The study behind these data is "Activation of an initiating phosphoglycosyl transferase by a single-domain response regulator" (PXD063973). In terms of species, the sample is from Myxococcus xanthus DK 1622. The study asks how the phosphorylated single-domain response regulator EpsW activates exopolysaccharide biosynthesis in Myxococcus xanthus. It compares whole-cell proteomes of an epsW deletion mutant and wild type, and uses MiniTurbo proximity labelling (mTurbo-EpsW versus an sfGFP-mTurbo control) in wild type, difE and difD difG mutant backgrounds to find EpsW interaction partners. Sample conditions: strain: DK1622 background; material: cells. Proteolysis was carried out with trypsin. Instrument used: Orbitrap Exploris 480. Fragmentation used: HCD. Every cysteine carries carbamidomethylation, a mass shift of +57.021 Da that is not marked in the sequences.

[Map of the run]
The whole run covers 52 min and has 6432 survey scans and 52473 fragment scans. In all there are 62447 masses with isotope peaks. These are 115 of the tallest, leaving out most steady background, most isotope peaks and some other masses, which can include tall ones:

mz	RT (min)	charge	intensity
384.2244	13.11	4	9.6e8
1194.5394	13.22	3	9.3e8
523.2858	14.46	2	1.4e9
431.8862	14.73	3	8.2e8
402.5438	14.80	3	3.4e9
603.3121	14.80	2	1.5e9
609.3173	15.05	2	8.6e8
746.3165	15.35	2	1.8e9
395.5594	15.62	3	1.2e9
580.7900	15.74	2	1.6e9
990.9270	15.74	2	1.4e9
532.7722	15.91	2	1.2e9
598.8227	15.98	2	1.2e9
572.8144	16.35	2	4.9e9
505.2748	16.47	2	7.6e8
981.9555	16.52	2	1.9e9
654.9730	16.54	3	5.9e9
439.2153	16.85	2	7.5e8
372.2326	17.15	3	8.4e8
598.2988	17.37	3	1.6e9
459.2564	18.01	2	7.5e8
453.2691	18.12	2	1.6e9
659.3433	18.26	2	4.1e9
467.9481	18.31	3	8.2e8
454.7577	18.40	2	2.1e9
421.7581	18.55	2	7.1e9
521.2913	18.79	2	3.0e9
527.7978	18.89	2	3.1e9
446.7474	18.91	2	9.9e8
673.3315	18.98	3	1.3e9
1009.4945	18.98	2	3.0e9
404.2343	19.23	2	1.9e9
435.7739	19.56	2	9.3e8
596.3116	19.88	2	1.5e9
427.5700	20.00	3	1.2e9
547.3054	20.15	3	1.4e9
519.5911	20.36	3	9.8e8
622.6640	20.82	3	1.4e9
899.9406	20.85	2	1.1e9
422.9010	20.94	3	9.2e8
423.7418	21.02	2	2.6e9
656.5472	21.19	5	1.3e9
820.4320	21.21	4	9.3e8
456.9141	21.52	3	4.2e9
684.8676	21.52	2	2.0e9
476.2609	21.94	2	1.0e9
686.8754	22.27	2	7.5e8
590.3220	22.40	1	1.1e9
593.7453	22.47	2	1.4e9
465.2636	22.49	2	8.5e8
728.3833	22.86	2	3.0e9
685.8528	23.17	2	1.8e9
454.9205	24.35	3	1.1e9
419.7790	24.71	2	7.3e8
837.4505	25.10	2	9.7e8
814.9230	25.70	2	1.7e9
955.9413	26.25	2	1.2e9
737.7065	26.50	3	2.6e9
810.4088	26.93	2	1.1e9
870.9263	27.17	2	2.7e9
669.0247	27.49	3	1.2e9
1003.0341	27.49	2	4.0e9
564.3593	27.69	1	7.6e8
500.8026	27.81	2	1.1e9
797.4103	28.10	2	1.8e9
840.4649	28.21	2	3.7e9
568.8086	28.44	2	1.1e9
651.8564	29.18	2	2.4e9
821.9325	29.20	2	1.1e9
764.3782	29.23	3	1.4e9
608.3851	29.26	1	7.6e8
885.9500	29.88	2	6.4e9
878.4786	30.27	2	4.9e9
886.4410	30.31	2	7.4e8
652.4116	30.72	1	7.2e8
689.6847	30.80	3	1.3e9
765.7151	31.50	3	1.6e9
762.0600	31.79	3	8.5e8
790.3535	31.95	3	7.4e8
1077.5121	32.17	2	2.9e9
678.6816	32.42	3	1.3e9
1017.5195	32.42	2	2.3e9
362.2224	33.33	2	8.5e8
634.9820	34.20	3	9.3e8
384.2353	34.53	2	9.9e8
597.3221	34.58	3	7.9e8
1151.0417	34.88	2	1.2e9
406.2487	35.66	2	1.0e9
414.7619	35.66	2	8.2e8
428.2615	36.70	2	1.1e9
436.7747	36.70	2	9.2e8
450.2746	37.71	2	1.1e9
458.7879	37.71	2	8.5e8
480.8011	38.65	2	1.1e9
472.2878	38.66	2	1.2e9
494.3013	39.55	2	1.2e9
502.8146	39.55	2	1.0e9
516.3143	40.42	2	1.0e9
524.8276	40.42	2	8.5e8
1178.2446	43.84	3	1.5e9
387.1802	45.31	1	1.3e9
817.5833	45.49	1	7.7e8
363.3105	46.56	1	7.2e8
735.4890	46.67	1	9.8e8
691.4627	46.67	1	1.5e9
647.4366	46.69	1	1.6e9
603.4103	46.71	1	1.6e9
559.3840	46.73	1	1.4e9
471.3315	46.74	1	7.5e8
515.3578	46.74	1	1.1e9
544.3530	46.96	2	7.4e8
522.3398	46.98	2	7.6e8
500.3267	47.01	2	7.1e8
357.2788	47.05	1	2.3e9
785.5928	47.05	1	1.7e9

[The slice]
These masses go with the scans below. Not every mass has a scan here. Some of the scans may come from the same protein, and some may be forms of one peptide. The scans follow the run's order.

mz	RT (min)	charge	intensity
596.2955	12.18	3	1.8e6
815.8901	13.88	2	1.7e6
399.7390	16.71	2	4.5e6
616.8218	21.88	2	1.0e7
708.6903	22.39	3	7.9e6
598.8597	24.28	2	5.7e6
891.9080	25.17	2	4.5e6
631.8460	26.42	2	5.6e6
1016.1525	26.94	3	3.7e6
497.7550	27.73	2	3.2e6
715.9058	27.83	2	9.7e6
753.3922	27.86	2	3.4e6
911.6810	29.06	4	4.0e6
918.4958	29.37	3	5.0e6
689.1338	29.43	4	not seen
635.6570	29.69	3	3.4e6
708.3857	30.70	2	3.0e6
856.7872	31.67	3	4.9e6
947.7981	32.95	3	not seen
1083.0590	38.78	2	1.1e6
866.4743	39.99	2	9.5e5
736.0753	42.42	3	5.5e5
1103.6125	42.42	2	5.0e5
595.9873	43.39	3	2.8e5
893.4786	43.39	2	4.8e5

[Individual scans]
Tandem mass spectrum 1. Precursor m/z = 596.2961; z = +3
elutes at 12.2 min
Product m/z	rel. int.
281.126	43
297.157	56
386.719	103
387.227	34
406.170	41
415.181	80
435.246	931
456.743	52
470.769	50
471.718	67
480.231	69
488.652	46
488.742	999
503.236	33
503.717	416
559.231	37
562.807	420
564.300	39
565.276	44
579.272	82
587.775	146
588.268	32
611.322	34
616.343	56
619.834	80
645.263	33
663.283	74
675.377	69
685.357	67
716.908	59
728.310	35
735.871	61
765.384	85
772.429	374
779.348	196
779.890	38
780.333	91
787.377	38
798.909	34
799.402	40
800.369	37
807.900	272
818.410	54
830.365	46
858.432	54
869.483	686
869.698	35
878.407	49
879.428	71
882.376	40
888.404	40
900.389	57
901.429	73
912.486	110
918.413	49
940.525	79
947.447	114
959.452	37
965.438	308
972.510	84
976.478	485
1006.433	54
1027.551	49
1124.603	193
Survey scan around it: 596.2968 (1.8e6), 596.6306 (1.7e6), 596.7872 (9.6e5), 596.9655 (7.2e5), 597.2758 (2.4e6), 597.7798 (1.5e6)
Candidate: ATGSTMNPSAPPGEVSKR, firm, 99%
Ions assigned:
386.719 → y(7)++
435.246 → y(8)++
470.769 → y(9)++
562.807 → y(11)++
611.322 → y(12)-NH3++
619.834 → y(12)++
645.263 → b(7)-H2O
663.283 → b(7)
675.377 → y(6)
685.357 → y(13)++
735.871 → y(14)++
772.429 → y(7)
798.909 → y(16)-H2O++
807.900 → y(16)++
858.432 → y(17)++
869.483 → y(8)
900.389 → b(10)-H2O
918.413 → b(10)
940.525 → y(9)
1027.551 → y(10)
1124.603 → y(11)

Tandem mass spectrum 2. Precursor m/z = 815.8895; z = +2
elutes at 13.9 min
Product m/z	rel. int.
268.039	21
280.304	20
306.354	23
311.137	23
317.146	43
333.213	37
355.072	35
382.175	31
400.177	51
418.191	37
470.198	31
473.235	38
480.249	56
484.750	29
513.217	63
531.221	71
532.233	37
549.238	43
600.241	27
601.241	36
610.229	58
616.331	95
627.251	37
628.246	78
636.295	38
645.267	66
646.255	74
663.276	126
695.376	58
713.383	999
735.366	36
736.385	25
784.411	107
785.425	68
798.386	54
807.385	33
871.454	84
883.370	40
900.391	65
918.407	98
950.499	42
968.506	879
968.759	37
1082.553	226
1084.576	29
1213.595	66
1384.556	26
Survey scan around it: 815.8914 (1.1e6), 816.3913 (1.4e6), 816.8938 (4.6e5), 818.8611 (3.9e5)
Relative to scan 1, this peptide measures about 156.10 Da lighter. Recurring here: scan 1's b(7) and b(10). Moved by the same mass: that scan's y(7) to 616.331 (y(6) here), y(8) to 713.383 (y(7) here), y(9) to 784.411 (y(8) here), y(10) to 871.454 (y(9) here), y(11) to 968.506 (y(10) here).
Candidate: ATGSTMNPSAPPGEVSK, firm, 99%
Ions assigned:
317.146 → b(4)
333.213 → y(3)
400.177 → b(5)-H2O
418.191 → b(5)
480.249 → internal PPGEV
484.750 → y(10)++
531.221 → b(6)-H2O
549.238 → b(6)
616.331 → y(6)
645.267 → b(7)-H2O
646.255 → b(7)-NH3
663.276 → b(7)
695.376 → y(7)-H2O
713.383 → y(7)
784.411 → y(8)
807.385 → prec-NH3++
871.454 → y(9)
900.391 → b(10)-H2O
918.407 → b(10)
950.499 → y(10)-H2O
968.506 → y(10)
1082.553 → y(11)
1213.595 → y(12)

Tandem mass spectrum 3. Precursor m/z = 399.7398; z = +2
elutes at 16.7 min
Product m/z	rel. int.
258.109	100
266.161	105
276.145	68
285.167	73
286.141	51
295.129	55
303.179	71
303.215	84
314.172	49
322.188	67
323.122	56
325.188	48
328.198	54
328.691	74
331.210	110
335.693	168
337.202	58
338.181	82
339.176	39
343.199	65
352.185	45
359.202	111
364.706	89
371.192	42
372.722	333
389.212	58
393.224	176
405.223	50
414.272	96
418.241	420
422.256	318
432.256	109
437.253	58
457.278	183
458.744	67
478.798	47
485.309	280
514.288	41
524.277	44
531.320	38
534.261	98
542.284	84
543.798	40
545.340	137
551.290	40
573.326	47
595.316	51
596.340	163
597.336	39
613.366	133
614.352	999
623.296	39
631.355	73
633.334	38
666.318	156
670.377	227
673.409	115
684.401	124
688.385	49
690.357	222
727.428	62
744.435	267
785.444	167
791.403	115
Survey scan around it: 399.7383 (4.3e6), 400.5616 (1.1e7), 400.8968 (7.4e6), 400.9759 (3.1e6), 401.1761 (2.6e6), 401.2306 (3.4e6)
Candidate: AIEAGLPK, good, 95%
Ions assigned:
258.109 → internal EAG
314.172 → b(3)
371.192 → internal IEAG
414.272 → y(4)
485.309 → y(5)
596.340 → y(6)-H2O
614.352 → y(6)
727.428 → y(7)

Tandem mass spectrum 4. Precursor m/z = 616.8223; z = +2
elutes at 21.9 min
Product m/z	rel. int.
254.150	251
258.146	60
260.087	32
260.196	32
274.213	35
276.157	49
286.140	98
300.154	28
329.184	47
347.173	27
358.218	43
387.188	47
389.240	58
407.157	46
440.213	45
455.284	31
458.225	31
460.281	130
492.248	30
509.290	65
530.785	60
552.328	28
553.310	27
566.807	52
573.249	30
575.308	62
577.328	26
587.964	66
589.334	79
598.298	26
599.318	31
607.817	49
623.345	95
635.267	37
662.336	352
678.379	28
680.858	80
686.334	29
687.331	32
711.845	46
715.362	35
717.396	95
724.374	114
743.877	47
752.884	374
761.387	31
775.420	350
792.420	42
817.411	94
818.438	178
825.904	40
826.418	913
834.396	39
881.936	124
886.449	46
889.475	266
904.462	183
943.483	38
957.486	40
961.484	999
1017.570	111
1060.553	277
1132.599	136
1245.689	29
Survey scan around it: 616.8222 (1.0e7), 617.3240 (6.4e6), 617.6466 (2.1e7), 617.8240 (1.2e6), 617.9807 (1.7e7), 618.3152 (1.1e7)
Candidate: ATVGEISDALEK, firm, 99%
Ions assigned:
254.150 → b(3)-H2O
258.146 → y(2)-H2O
276.157 → y(2)
286.140 → internal VGE
300.154 → internal GEI
329.184 → b(4)
387.188 → internal TVGE
389.240 → y(3)
440.213 → b(5)-H2O
458.225 → b(5)
460.281 → y(4)
530.785 → y(10)++
575.308 → y(5)
607.817 → prec-H2O++
662.336 → y(6)
775.420 → y(7)
886.449 → y(8)-H2O
904.462 → y(8)
943.483 → y(9)-H2O
957.486 → b(10)
961.484 → y(9)
1060.553 → y(10)

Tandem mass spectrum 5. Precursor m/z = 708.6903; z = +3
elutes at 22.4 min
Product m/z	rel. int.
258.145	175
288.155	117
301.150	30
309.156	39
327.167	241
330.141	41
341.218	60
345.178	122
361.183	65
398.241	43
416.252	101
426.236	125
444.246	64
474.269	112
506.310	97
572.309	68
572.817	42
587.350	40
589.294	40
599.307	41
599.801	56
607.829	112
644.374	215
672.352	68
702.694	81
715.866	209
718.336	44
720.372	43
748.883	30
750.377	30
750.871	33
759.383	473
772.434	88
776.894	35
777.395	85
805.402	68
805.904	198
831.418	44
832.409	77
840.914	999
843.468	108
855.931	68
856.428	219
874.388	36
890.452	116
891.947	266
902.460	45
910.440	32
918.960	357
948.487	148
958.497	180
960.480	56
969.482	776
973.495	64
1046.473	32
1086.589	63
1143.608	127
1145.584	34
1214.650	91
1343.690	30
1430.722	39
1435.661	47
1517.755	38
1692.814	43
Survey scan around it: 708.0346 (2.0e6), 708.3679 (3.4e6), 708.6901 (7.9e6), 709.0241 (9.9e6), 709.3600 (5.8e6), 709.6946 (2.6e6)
Candidate: SVTGVYSSEAGKDAQGIIDAR, firm, 99%
Ions assigned:
258.145 → internal VTG
288.155 → b(3)
301.150 → internal GKD
327.167 → b(4)-H2O
345.178 → b(4)
361.183 → y(3)
416.252 → a(5)
426.236 → b(5)-H2O
444.246 → b(5)
474.269 → y(4)
572.309 → y(11)++
587.350 → y(5)
589.294 → b(6)-H2O
607.829 → y(12)++
644.374 → y(6)
672.352 → y(13)++
702.694 → prec-H2O+++
715.866 → y(14)++
750.377 → y(15)-H2O++
750.871 → y(15)-NH3++
759.383 → y(15)++
772.434 → y(7)
840.914 → y(16)++
843.468 → y(8)
890.452 → y(17)++
910.440 → y(18)-NH3++
918.960 → y(18)++
958.497 → y(9)
960.480 → y(19)-H2O++
969.482 → y(19)++
1086.589 → y(10)
1143.608 → y(11)
1214.650 → y(12)
1343.690 → y(13)
1430.722 → y(14)
1517.755 → y(15)

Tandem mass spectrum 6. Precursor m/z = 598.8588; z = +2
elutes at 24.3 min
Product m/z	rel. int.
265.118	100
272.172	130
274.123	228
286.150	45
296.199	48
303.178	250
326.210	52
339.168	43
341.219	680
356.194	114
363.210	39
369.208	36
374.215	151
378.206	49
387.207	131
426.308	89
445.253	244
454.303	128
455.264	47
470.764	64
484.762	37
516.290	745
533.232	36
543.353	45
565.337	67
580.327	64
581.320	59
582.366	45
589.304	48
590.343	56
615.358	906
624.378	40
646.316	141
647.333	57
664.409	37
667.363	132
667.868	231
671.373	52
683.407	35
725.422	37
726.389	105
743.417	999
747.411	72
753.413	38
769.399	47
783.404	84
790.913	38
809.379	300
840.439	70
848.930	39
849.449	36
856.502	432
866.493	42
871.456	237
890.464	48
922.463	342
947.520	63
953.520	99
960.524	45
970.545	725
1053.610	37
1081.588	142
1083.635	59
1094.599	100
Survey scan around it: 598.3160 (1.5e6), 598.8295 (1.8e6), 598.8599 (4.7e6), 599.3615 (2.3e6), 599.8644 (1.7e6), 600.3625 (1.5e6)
Candidate: LLNLQVAAAQR, firm, 99%
Ions assigned:
286.150 → y(2)-NH3
303.178 → y(2)
341.219 → b(3)
356.194 → internal NLQ
374.215 → y(3)
426.308 → a(4)
445.253 → y(4)
454.303 → b(4)
455.264 → internal NLQV
516.290 → y(5)
565.337 → b(5)-NH3
582.366 → b(5)
590.343 → prec-NH3++
615.358 → y(6)
664.409 → b(6)-NH3
726.389 → y(7)-NH3
743.417 → y(7)
856.502 → y(8)
953.520 → y(9)-NH3
970.545 → y(9)
1083.635 → y(10)

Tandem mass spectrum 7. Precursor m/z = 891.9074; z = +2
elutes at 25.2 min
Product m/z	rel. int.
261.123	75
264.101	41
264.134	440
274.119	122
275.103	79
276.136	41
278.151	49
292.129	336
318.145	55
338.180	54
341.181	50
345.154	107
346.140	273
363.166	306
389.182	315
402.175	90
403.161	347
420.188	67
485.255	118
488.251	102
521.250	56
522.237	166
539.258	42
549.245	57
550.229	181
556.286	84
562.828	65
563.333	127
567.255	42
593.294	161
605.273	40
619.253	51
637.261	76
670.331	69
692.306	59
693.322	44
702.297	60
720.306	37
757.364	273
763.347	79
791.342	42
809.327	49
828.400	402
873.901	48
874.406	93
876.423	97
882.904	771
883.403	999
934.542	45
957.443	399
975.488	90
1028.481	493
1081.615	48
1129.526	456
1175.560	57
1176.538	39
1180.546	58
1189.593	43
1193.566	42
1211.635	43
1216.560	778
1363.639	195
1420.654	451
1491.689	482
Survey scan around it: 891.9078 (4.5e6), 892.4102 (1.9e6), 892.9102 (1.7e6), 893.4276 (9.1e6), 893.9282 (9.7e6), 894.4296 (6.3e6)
Candidate: QYAGFSTAEASNAFYR, firm, 99%
Ions assigned:
264.134 → a(2)
274.119 → b(2)-H2O
275.103 → b(2)-NH3
276.136 → internal AGF
292.129 → b(2)
338.180 → y(2)
345.154 → b(3)-H2O
346.140 → b(3)-NH3
363.166 → b(3)
402.175 → b(4)-H2O
403.161 → b(4)-NH3
420.188 → b(4)
485.255 → y(3)
539.258 → y(4)-NH3
549.245 → b(5)-H2O
550.229 → b(5)-NH3
556.286 → y(4)
567.255 → b(5)
637.261 → b(6)-NH3
670.331 → y(5)
757.364 → y(6)
828.400 → y(7)
882.904 → prec-H2O++
883.403 → prec-NH3++
957.443 → y(8)
1028.481 → y(9)
1129.526 → y(10)
1216.560 → y(11)
1363.639 → y(12)
1420.654 → y(13)
1491.689 → y(14)

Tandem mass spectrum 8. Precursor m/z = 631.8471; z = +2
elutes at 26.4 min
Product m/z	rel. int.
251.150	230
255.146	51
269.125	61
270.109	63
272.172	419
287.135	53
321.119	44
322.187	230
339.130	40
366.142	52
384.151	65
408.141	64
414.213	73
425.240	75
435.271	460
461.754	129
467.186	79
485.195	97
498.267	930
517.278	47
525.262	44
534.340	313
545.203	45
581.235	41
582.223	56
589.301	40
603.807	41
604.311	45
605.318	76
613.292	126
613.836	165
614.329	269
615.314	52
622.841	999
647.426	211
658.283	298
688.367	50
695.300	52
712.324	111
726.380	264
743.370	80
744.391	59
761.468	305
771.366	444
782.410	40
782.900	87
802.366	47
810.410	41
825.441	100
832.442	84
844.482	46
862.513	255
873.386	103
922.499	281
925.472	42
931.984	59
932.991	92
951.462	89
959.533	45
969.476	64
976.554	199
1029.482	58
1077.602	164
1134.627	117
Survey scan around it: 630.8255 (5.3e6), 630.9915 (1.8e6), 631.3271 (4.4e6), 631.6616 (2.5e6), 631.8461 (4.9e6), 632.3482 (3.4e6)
Candidate: QGTNTNLVLFR, firm, 99%
Ions assigned:
269.125 → b(3)-H2O
270.109 → b(3)-NH3
287.135 → b(3)
322.187 → y(2)
384.151 → b(4)-NH3
435.271 → y(3)
485.195 → b(5)-NH3
534.340 → y(4)
622.841 → prec-H2O++
647.426 → y(5)
712.324 → b(7)-NH3
761.468 → y(6)
810.410 → b(8)-H2O
862.513 → y(7)
959.533 → y(8)-NH3
976.554 → y(8)
1077.602 → y(9)
1134.627 → y(10)
Further peaks fit a co-eluting peptide: IHYEDIPTPVLDPEPR [z=3] - b(2) 251.150, y(2) 272.172, b(3) 414.213, y(4) 498.267, y(5) 613.292, b(5) 658.283, y(6) 726.380, b(6) 771.366, y(7) 825.441, y(8) 922.499

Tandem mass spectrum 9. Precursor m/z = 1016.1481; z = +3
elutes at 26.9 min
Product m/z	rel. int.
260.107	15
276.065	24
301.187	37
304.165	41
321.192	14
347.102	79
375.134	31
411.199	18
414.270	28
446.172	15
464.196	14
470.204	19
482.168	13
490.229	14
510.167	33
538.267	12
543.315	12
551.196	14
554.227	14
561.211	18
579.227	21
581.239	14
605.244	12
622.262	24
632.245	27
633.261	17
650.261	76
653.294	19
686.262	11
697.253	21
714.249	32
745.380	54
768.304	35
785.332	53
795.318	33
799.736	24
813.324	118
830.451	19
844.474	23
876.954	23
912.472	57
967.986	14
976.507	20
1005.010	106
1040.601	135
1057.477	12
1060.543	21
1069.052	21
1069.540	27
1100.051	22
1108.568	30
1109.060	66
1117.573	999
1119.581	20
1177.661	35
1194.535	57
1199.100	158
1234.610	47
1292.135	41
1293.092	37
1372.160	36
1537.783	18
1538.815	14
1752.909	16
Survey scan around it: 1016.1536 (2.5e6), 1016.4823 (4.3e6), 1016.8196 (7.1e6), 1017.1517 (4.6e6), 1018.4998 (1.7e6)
Candidate: GFVCDAYPQGQASQSCLHPVTSIELGPK, firm, 99%
Ions assigned:
260.107 → internal VC
276.065 → internal CD
301.187 → y(3)
304.165 → b(3)
347.102 → internal CDA
375.134 → internal VCD
411.199 → internal PQGQ
414.270 → y(4)
446.172 → internal VCDA
464.196 → b(4)
510.167 → internal CDAY
543.315 → y(5)
561.211 → b(5)-H2O
579.227 → b(5)
632.245 → b(6)-H2O
650.261 → b(6)
785.332 → a(7)
795.318 → b(7)-H2O
813.324 → b(7)
844.474 → y(8)
876.954 → y(16)++
912.472 → y(17)++
967.986 → y(18)-NH3++
976.507 → y(18)++
1005.010 → y(19)++
1040.601 → y(10)
1060.543 → y(20)-NH3++
1069.052 → y(20)++
1108.568 → y(21)-H2O++
1109.060 → y(21)-NH3++
1117.573 → y(21)++
1177.661 → y(11)
1199.100 → y(22)++
1234.610 → y(23)++
1292.135 → y(24)++
1372.160 → y(25)++
1752.909 → y(16)

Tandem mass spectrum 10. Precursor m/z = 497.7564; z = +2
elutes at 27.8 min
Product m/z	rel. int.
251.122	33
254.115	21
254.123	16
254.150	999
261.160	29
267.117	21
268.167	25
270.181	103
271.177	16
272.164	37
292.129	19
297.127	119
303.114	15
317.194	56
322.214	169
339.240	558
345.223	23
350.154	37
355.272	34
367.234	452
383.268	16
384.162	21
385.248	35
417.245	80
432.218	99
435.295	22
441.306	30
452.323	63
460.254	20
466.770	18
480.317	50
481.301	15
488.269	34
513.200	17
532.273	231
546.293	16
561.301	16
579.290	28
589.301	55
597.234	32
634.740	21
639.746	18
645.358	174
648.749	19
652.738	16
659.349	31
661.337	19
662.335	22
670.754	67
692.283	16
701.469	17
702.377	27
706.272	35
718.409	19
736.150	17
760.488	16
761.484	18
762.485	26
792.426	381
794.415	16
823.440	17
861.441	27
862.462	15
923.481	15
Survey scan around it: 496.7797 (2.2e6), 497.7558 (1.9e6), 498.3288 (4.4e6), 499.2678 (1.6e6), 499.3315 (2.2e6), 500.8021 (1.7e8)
Candidate: AMFIDLER, firm, 99%
Ions assigned:
350.154 → b(3)
417.245 → y(3)
532.273 → y(4)
645.358 → y(5)
792.426 → y(6)

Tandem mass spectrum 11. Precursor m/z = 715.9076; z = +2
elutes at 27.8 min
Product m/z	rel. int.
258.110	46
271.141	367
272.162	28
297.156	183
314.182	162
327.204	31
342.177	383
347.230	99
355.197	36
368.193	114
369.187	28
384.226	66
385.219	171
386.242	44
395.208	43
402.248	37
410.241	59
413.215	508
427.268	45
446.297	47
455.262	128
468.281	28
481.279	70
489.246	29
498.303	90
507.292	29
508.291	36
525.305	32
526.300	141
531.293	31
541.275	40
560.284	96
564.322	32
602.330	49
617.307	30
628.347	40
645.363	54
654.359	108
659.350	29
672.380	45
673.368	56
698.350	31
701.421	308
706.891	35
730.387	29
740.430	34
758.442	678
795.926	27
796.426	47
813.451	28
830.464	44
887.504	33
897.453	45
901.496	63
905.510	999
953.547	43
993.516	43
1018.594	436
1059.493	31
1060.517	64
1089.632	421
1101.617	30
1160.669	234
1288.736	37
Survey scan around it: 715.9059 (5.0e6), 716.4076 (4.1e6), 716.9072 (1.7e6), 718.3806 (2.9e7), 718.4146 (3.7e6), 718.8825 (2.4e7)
Candidate: AAGAAAIFGPGTVISK, good, 90%
Ions assigned:
271.141 → b(4)
314.182 → a(5)
327.204 → internal AAAI
342.177 → b(5)
347.230 → y(3)
355.197 → internal PGTV
385.219 → a(6)
395.208 → b(6)-H2O
413.215 → b(6)
446.297 → y(4)
468.281 → internal PGTVI
498.303 → a(7)
508.291 → b(7)-H2O
526.300 → b(7)
673.368 → b(8)
701.421 → y(7)
730.387 → b(9)
740.430 → y(8)-H2O
758.442 → y(8)
887.504 → y(9)-H2O
905.510 → y(9)
1018.594 → y(10)
1089.632 → y(11)
1160.669 → y(12)
1288.736 → y(14)

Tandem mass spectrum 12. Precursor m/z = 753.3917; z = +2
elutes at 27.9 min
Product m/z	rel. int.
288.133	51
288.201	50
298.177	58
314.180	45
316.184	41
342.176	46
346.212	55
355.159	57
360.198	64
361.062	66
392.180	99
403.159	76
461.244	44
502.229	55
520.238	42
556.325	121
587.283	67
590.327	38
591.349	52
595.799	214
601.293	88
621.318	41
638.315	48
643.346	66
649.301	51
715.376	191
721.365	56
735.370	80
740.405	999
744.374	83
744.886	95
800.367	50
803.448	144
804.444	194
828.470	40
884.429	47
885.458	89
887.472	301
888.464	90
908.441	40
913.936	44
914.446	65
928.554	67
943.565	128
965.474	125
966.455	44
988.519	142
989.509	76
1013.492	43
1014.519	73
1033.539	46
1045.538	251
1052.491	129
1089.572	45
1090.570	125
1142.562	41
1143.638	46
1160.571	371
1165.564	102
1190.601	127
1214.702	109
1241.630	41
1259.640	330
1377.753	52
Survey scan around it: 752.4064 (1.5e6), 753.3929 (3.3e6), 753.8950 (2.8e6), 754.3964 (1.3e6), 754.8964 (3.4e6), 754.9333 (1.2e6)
Candidate: no reliable match

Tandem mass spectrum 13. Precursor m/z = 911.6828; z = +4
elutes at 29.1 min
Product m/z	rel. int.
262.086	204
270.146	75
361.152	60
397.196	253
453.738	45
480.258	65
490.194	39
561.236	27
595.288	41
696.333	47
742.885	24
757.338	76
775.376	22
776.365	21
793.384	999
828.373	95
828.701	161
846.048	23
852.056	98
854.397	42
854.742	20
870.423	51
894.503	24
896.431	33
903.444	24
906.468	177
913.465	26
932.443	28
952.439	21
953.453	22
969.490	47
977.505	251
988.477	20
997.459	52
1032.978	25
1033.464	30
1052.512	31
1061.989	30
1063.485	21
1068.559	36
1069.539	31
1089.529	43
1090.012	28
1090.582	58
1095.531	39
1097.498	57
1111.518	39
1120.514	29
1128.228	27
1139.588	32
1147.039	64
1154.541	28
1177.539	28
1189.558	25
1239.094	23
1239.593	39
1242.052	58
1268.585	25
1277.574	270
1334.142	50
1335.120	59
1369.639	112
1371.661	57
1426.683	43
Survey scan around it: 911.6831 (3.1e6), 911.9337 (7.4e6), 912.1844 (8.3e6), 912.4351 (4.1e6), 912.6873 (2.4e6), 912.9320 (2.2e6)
Candidate: TCVEAMAATQGHTQSLHTNSLDEAIALPTDFSAR, good, 90%
Ions assigned:
262.086 → b(2)
361.152 → b(3)
397.196 → y(7)++
453.738 → y(8)++
480.258 → y(4)
490.194 → b(4)
561.236 → b(5)
595.288 → y(5)
696.333 → y(6)
775.376 → y(7)-H2O
776.365 → y(7)-NH3
793.384 → y(7)
828.373 → b(23)+++
828.701 → b(23)+++ M+1
852.056 → b(24)+++
906.468 → y(8)
977.505 → y(9)
1063.485 → b(20)++
1090.582 → y(10)
1111.518 → b(21)-NH3++
1128.228 → y(32)+++
1177.539 → b(22)++
1242.052 → b(23)++
1268.585 → b(24)-H2O++
1277.574 → b(24)++
1369.639 → b(26)++
Further peaks fit a co-eluting peptide: YGGEEFAVVLPEDGPDK [z=2] - y(7) 757.338, y(8) 870.423, b(9) 952.439, y(9) 969.490, y(10) 1068.559

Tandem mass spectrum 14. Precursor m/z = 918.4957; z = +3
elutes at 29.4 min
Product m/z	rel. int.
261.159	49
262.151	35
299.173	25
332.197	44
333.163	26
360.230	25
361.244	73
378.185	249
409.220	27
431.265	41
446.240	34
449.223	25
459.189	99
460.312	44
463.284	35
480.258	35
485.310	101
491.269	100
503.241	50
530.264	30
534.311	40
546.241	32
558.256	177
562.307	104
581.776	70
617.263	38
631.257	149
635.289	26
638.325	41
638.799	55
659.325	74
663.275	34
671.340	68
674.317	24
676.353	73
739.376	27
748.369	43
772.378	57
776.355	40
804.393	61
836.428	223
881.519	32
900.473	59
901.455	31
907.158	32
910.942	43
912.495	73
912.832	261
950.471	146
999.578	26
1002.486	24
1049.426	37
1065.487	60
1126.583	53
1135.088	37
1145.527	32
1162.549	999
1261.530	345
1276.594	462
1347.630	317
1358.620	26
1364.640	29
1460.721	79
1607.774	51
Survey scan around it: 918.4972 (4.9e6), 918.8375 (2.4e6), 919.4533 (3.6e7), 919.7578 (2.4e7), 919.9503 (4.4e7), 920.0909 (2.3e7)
Candidate: QAVENDVHVVGASSLAAGHLTLVPQLK, tentative, 60%; else anything else, tentative, 40%
Ions assigned:
299.173 → b(3)
485.310 → y(4)
881.519 → y(18)++
912.495 → prec-H2O+++
912.832 → prec-NH3+++
999.578 → y(20)++
1126.583 → b(23)-NH3++
1135.088 → b(23)++
Further peaks fit a co-eluting peptide: MVFLANPDNPTGTAFSR [z=2] - y(2) 262.151, b(3) 378.185, y(3) 409.220, y(4) 480.258, b(4) 491.269, b(5) 562.307, y(6) 638.325, b(6) 676.353, y(7) 739.376, y(8) 836.428, y(9) 950.471, y(11) 1162.549, y(12) 1276.594, y(13) 1347.630, y(14) 1460.721

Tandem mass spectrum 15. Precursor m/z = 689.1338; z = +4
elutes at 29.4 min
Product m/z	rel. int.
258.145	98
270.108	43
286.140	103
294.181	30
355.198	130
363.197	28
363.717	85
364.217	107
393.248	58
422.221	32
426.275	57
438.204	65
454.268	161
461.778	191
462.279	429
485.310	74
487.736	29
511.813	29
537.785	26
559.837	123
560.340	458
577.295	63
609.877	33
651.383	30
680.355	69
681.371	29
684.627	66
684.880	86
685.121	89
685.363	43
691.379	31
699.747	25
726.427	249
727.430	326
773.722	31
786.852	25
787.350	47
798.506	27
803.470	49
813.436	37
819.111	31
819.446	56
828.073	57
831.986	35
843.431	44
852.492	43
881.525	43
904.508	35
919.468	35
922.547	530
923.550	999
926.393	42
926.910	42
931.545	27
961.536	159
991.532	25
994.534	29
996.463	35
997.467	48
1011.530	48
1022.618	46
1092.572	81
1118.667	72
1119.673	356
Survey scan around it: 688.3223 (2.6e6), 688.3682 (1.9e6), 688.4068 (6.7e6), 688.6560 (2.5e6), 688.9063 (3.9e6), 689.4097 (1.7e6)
Candidate: QAVENDVHVVGASSLAAGHLTLVPQLK, good, 90%
Ions assigned:
438.204 → b(8)-H2O++
485.310 → y(4)
487.736 → b(9)-H2O++
684.627 → prec-H2O++++
684.880 → prec-NH3++++
699.747 → y(21)+++
798.506 → y(7)
803.470 → y(16)++
819.111 → y(24)+++
819.446 → y(24)+++ M+1
831.986 → y(17)++
881.525 → y(18)++
922.547 → y(19)-NH3++

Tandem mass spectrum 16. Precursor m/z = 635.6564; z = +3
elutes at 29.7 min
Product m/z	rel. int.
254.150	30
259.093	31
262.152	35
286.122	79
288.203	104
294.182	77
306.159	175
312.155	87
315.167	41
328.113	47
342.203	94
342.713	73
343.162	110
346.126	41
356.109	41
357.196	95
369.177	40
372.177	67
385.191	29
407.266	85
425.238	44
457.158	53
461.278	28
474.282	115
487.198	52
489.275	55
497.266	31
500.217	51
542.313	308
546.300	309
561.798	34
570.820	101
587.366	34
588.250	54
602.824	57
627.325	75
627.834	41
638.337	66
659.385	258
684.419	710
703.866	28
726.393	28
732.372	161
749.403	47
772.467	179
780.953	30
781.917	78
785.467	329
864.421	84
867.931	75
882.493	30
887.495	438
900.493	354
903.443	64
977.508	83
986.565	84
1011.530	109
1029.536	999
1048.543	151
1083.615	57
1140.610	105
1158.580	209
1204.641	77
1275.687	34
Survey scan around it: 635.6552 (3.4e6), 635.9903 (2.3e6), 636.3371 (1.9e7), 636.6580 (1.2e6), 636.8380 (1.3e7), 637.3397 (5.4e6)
Candidate: VAGDVGMAGVAIDSIKDMR, firm, 99%
Ions assigned:
306.159 → y(2)
315.167 → a(4)
343.162 → b(4)
602.824 → y(11)++
638.337 → y(12)++
703.866 → y(13)++
732.372 → y(14)++
749.403 → y(6)
781.917 → y(15)++
864.421 → y(7)
867.931 → y(17)++
903.443 → y(18)++
977.508 → y(8)
1048.543 → y(9)
1204.641 → y(11)
1275.687 → y(12)
Further peaks fit a co-eluting peptide: LEEDTPLWLR [z=2] - y(2) 288.203, b(3) 372.177, y(3) 474.282, y(4) 587.366, b(5) 588.250, y(5) 684.419, y(6) 785.467, y(7) 900.493, y(8) 1029.536, y(9) 1158.580

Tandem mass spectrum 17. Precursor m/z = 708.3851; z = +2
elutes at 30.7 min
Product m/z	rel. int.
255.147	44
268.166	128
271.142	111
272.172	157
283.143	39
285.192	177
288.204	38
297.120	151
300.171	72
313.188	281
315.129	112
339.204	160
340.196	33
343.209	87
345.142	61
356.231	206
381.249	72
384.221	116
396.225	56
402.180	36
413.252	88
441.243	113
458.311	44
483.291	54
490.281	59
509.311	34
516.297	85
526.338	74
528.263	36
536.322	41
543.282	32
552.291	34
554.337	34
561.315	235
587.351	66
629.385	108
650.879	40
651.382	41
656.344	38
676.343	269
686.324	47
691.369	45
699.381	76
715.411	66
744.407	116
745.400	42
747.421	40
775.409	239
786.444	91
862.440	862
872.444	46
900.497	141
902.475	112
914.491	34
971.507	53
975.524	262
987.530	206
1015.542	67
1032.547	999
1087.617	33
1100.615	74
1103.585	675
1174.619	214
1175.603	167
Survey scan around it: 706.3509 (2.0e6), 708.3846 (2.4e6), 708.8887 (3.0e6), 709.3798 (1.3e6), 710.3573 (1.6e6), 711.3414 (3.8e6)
Candidate: AGLAAGLSVDAFAPR, firm, 99%
Ions assigned:
255.147 → y(2)-NH3
272.172 → y(2)
285.192 → a(4)
313.188 → b(4)
343.209 → y(3)
356.231 → a(5)
384.221 → b(5)
413.252 → a(6)
441.243 → b(6)
490.281 → y(4)
526.338 → a(7)
536.322 → b(7)-H2O
543.282 → y(11)-H2O++
552.291 → y(11)++
554.337 → b(7)
561.315 → y(5)
676.343 → y(6)
699.381 → prec-H2O++
775.409 → y(7)
862.440 → y(8)
975.524 → y(9)
1032.547 → y(10)
1103.585 → y(11)
1174.619 → y(12)

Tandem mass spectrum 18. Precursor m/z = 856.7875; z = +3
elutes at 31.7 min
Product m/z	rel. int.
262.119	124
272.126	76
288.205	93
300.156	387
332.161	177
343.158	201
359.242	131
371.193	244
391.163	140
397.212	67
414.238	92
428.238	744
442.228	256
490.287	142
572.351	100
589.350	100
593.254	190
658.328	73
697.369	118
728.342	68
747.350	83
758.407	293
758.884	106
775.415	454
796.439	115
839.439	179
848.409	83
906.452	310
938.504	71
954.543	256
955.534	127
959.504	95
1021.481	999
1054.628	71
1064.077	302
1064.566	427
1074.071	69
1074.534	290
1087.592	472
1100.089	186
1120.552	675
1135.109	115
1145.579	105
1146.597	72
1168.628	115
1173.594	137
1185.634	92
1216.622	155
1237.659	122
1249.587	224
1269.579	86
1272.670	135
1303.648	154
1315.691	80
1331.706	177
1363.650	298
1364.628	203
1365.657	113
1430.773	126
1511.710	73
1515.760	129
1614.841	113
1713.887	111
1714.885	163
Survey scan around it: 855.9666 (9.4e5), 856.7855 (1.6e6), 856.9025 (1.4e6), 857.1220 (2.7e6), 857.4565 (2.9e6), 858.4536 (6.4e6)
Candidate: AEVAAPVYSHLVYDVVPGEAQVVR, good, 90%
Ions assigned:
300.156 → b(3)
371.193 → b(4)
414.238 → a(5)
428.238 → y(8)++
442.228 → b(5)
572.351 → y(5)
697.369 → internal PVYSHL
758.407 → y(7)
954.543 → y(9)
1064.077 → y(19)++
1135.109 → y(21)++
1168.628 → y(11)
1237.659 → b(12)
1331.706 → y(12)
1430.773 → y(13)
1515.760 → b(14)
1614.841 → b(15)
1713.887 → b(16)
1714.885 → b(16) M+1

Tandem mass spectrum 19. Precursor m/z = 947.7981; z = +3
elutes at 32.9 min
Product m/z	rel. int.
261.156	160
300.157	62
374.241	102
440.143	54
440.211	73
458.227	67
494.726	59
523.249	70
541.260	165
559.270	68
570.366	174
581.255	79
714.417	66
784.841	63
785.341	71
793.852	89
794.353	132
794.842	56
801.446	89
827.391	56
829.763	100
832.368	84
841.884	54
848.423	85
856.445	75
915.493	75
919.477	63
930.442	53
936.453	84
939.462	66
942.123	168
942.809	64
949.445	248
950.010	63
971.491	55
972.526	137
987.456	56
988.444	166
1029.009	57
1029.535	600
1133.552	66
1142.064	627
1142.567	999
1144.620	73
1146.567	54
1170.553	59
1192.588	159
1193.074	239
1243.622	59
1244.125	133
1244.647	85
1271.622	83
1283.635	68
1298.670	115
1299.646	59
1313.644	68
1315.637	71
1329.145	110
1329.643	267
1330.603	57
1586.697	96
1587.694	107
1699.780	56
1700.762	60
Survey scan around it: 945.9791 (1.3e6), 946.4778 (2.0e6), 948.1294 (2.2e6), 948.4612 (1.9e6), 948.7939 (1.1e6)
Candidate: no reliable match

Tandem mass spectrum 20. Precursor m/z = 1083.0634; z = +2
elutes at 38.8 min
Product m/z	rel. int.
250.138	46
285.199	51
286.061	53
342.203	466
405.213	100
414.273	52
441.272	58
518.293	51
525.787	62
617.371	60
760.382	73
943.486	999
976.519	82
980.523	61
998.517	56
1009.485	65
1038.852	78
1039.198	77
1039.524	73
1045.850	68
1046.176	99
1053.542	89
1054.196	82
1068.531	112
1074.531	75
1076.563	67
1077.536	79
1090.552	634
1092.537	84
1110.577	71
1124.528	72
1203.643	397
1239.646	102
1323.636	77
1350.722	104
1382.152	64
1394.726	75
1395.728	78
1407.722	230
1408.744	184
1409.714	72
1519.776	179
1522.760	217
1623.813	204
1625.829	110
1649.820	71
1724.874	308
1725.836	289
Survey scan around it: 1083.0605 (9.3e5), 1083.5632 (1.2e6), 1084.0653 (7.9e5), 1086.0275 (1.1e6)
Candidate: VELVTTDGFLFPNDVLTER, firm, 99%
Ions assigned:
342.203 → b(3)
405.213 → y(3)
441.272 → b(4)
518.293 → y(4)
617.371 → y(5)
943.486 → y(8)
1074.531 → prec-NH3++
1090.552 → y(9)
1203.643 → y(10)
1350.722 → y(11)
1407.722 → y(12)
1522.760 → y(13)
1623.813 → y(14)
1724.874 → y(15)

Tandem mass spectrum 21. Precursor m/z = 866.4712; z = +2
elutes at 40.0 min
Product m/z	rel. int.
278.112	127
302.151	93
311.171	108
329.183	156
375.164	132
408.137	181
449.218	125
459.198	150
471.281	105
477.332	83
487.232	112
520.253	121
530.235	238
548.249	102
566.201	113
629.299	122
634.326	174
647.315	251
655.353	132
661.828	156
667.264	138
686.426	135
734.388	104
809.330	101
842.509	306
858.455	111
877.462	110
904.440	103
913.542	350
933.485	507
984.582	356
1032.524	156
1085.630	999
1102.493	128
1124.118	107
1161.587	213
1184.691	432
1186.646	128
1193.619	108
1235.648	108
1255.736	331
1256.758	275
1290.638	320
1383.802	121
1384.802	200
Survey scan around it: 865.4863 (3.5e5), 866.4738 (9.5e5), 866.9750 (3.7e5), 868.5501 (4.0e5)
Candidate: GYGAGAAVTAAGVLADVLR, firm, 99%
Ions assigned:
278.112 → b(3)
459.198 → b(6)-H2O
520.253 → a(7)
530.235 → b(7)-H2O
548.249 → b(7)
629.299 → b(8)-H2O
647.315 → b(8)
686.426 → y(6)
842.509 → y(8)
913.542 → y(9)
984.582 → y(10)
1085.630 → y(11)
1184.691 → y(12)
1255.736 → y(13)
1383.802 → y(15)
1384.802 → y(15) M+1
Further peaks fit a co-eluting peptide: GGITLEEVGEIMNLTR [z=2] - b(4) 329.183, y(8) 933.485, y(10) 1161.587, y(11) 1290.638

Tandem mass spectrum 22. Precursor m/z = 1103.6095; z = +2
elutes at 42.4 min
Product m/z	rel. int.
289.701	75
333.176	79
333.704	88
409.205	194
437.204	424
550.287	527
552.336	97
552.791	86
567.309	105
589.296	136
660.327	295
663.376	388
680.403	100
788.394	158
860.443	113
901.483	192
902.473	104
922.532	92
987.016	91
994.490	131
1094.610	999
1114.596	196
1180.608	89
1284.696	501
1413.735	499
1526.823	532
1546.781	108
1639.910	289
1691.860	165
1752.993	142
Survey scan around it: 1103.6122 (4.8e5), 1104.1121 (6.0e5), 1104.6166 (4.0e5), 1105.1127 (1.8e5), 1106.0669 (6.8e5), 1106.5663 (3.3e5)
Candidate: QPDILILEGLNVLQAGAQEGK, firm, 99%
Ions assigned:
333.176 → y(3)
437.204 → b(4)-NH3
550.287 → b(5)-NH3
567.309 → b(5)
589.296 → y(6)
660.327 → y(7)
663.376 → b(6)-NH3
680.403 → b(6)
788.394 → y(8)
901.483 → y(9)
922.532 → b(8)
1094.610 → prec-H2O++
1114.596 → y(11)
1284.696 → y(13)
1413.735 → y(14)
1526.823 → y(15)
1639.910 → y(16)
1752.993 → y(17)

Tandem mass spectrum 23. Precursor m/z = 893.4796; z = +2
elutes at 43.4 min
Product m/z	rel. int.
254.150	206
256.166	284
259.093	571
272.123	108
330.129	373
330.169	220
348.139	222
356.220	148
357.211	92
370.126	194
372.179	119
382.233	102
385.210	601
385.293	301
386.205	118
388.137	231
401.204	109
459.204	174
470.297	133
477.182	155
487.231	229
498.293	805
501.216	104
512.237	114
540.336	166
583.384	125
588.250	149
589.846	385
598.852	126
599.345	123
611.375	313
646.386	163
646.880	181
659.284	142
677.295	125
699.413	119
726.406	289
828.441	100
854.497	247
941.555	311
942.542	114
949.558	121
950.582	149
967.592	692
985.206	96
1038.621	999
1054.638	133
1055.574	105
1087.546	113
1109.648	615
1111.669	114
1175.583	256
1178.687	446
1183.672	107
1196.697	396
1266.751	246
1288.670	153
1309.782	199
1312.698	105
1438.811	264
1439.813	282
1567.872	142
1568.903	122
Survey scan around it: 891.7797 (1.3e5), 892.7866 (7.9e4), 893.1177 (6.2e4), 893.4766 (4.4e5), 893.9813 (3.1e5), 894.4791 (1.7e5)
Candidate: AAIELLDKLAASLEEEA, firm, 99%
Ions assigned:
256.166 → b(3)
259.093 → internal EE
330.129 → y(3)-H2O
330.169 → internal SLE
348.139 → y(3)
356.220 → internal IEL
357.211 → a(4)
370.126 → internal EEE-H2O
372.179 → internal LEE
385.210 → b(4)
388.137 → internal EEE
401.204 → internal ASLE
470.297 → a(5)
477.182 → y(4)
498.293 → b(5)
583.384 → a(6)
589.846 → b(12)-H2O++
598.852 → b(12)++
611.375 → b(6)
646.386 → b(13)-H2O++
646.880 → b(13)-NH3++
659.284 → y(6)-H2O
677.295 → y(6)
726.406 → b(7)
854.497 → b(8)
949.558 → b(9)-H2O
967.592 → b(9)
1038.621 → b(10)
1109.648 → b(11)
1175.583 → y(11)
1178.687 → b(12)-H2O
1196.697 → b(12)
1288.670 → y(12)
1309.782 → b(13)
1438.811 → b(14)
1439.813 → b(14) M+1
1567.872 → b(15)

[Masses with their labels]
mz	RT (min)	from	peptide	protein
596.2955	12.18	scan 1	ATGSTMNPSAPPGEVSKR	Peptidase M10 metallopeptidase domain-containing protein (Q1D8X9)
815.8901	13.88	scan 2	ATGSTMNPSAPPGEVSK	Peptidase M10 metallopeptidase domain-containing protein (Q1D8X9)
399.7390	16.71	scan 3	AIEAGLPK	mutB
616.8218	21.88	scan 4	ATVGEISDALEK	mutB
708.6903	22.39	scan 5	SVTGVYSSEAGKDAQGIIDAR	mutB
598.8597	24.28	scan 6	LLNLQVAAAQR	coaA
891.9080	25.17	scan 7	QYAGFSTAEASNAFYR	mutB
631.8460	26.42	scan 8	QGTNTNLVLFR	Peptidase M10 metallopeptidase domain-containing protein (Q1D8X9)
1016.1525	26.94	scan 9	GFVCDAYPQGQASQSCLHPVTSIELGPK	Peptidase M10 metallopeptidase domain-containing protein (Q1D8X9)
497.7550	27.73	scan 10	AMFIDLER	coaA
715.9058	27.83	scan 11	AAGAAAIFGPGTVISK	mutB
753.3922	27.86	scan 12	not assigned	-
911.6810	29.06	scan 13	TCVEAMAATQGHTQSLHTNSLDEAIALPTDFSAR	mutB
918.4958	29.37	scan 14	QAVENDVHVVGASSLAAGHLTLVPQLK (uncertain)	mutB, if the peptide is right
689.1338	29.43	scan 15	QAVENDVHVVGASSLAAGHLTLVPQLK	mutB
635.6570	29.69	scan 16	VAGDVGMAGVAIDSIKDMR	mutB
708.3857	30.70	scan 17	AGLAAGLSVDAFAPR	mutB
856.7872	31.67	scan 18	AEVAAPVYSHLVYDVVPGEAQVVR	coaA
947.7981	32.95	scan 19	not assigned	-
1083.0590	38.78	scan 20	VELVTTDGFLFPNDVLTER	coaA
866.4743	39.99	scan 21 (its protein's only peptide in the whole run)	GYGAGAAVTAAGVLADVLR	Aspartate kinase/homoserine dehydrogenase (Q1DA24) (rests on one peptide)
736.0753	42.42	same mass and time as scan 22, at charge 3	QPDILILEGLNVLQAGAQEGK	coaA
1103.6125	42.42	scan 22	QPDILILEGLNVLQAGAQEGK	coaA
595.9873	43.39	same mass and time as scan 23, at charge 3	AAIELLDKLAASLEEEA	mutB
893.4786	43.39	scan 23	AAIELLDKLAASLEEEA	mutB

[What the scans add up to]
- Scans 1, 2, 8 and 9: 4 peptides of Peptidase M10 metallopeptidase domain-containing protein (MXAN_2677, Q1D8X9). These scans cover residues 97-107, 209-226 and 234-261 of its 295 residues.
- Scans 3, 4, 5, 7, 11, 13, 15, 16, 17 and 23: 10 peptides of methylmalonyl-CoA mutase (mutB, Q1DA39). These scans cover residues 92-107, 136-154, 273-287, 352-385, 440-447, 542-553, 564-584, 643-669 and 698-730 of its 730 residues. Scan 14 may belong here too.
- Scans 6, 10, 18, 20 and 22: 5 peptides of Pantothenate kinase (coaA, Q1D9X8). These scans cover residues 10-17, 61-71, 121-139 and 168-212 of its 317 residues.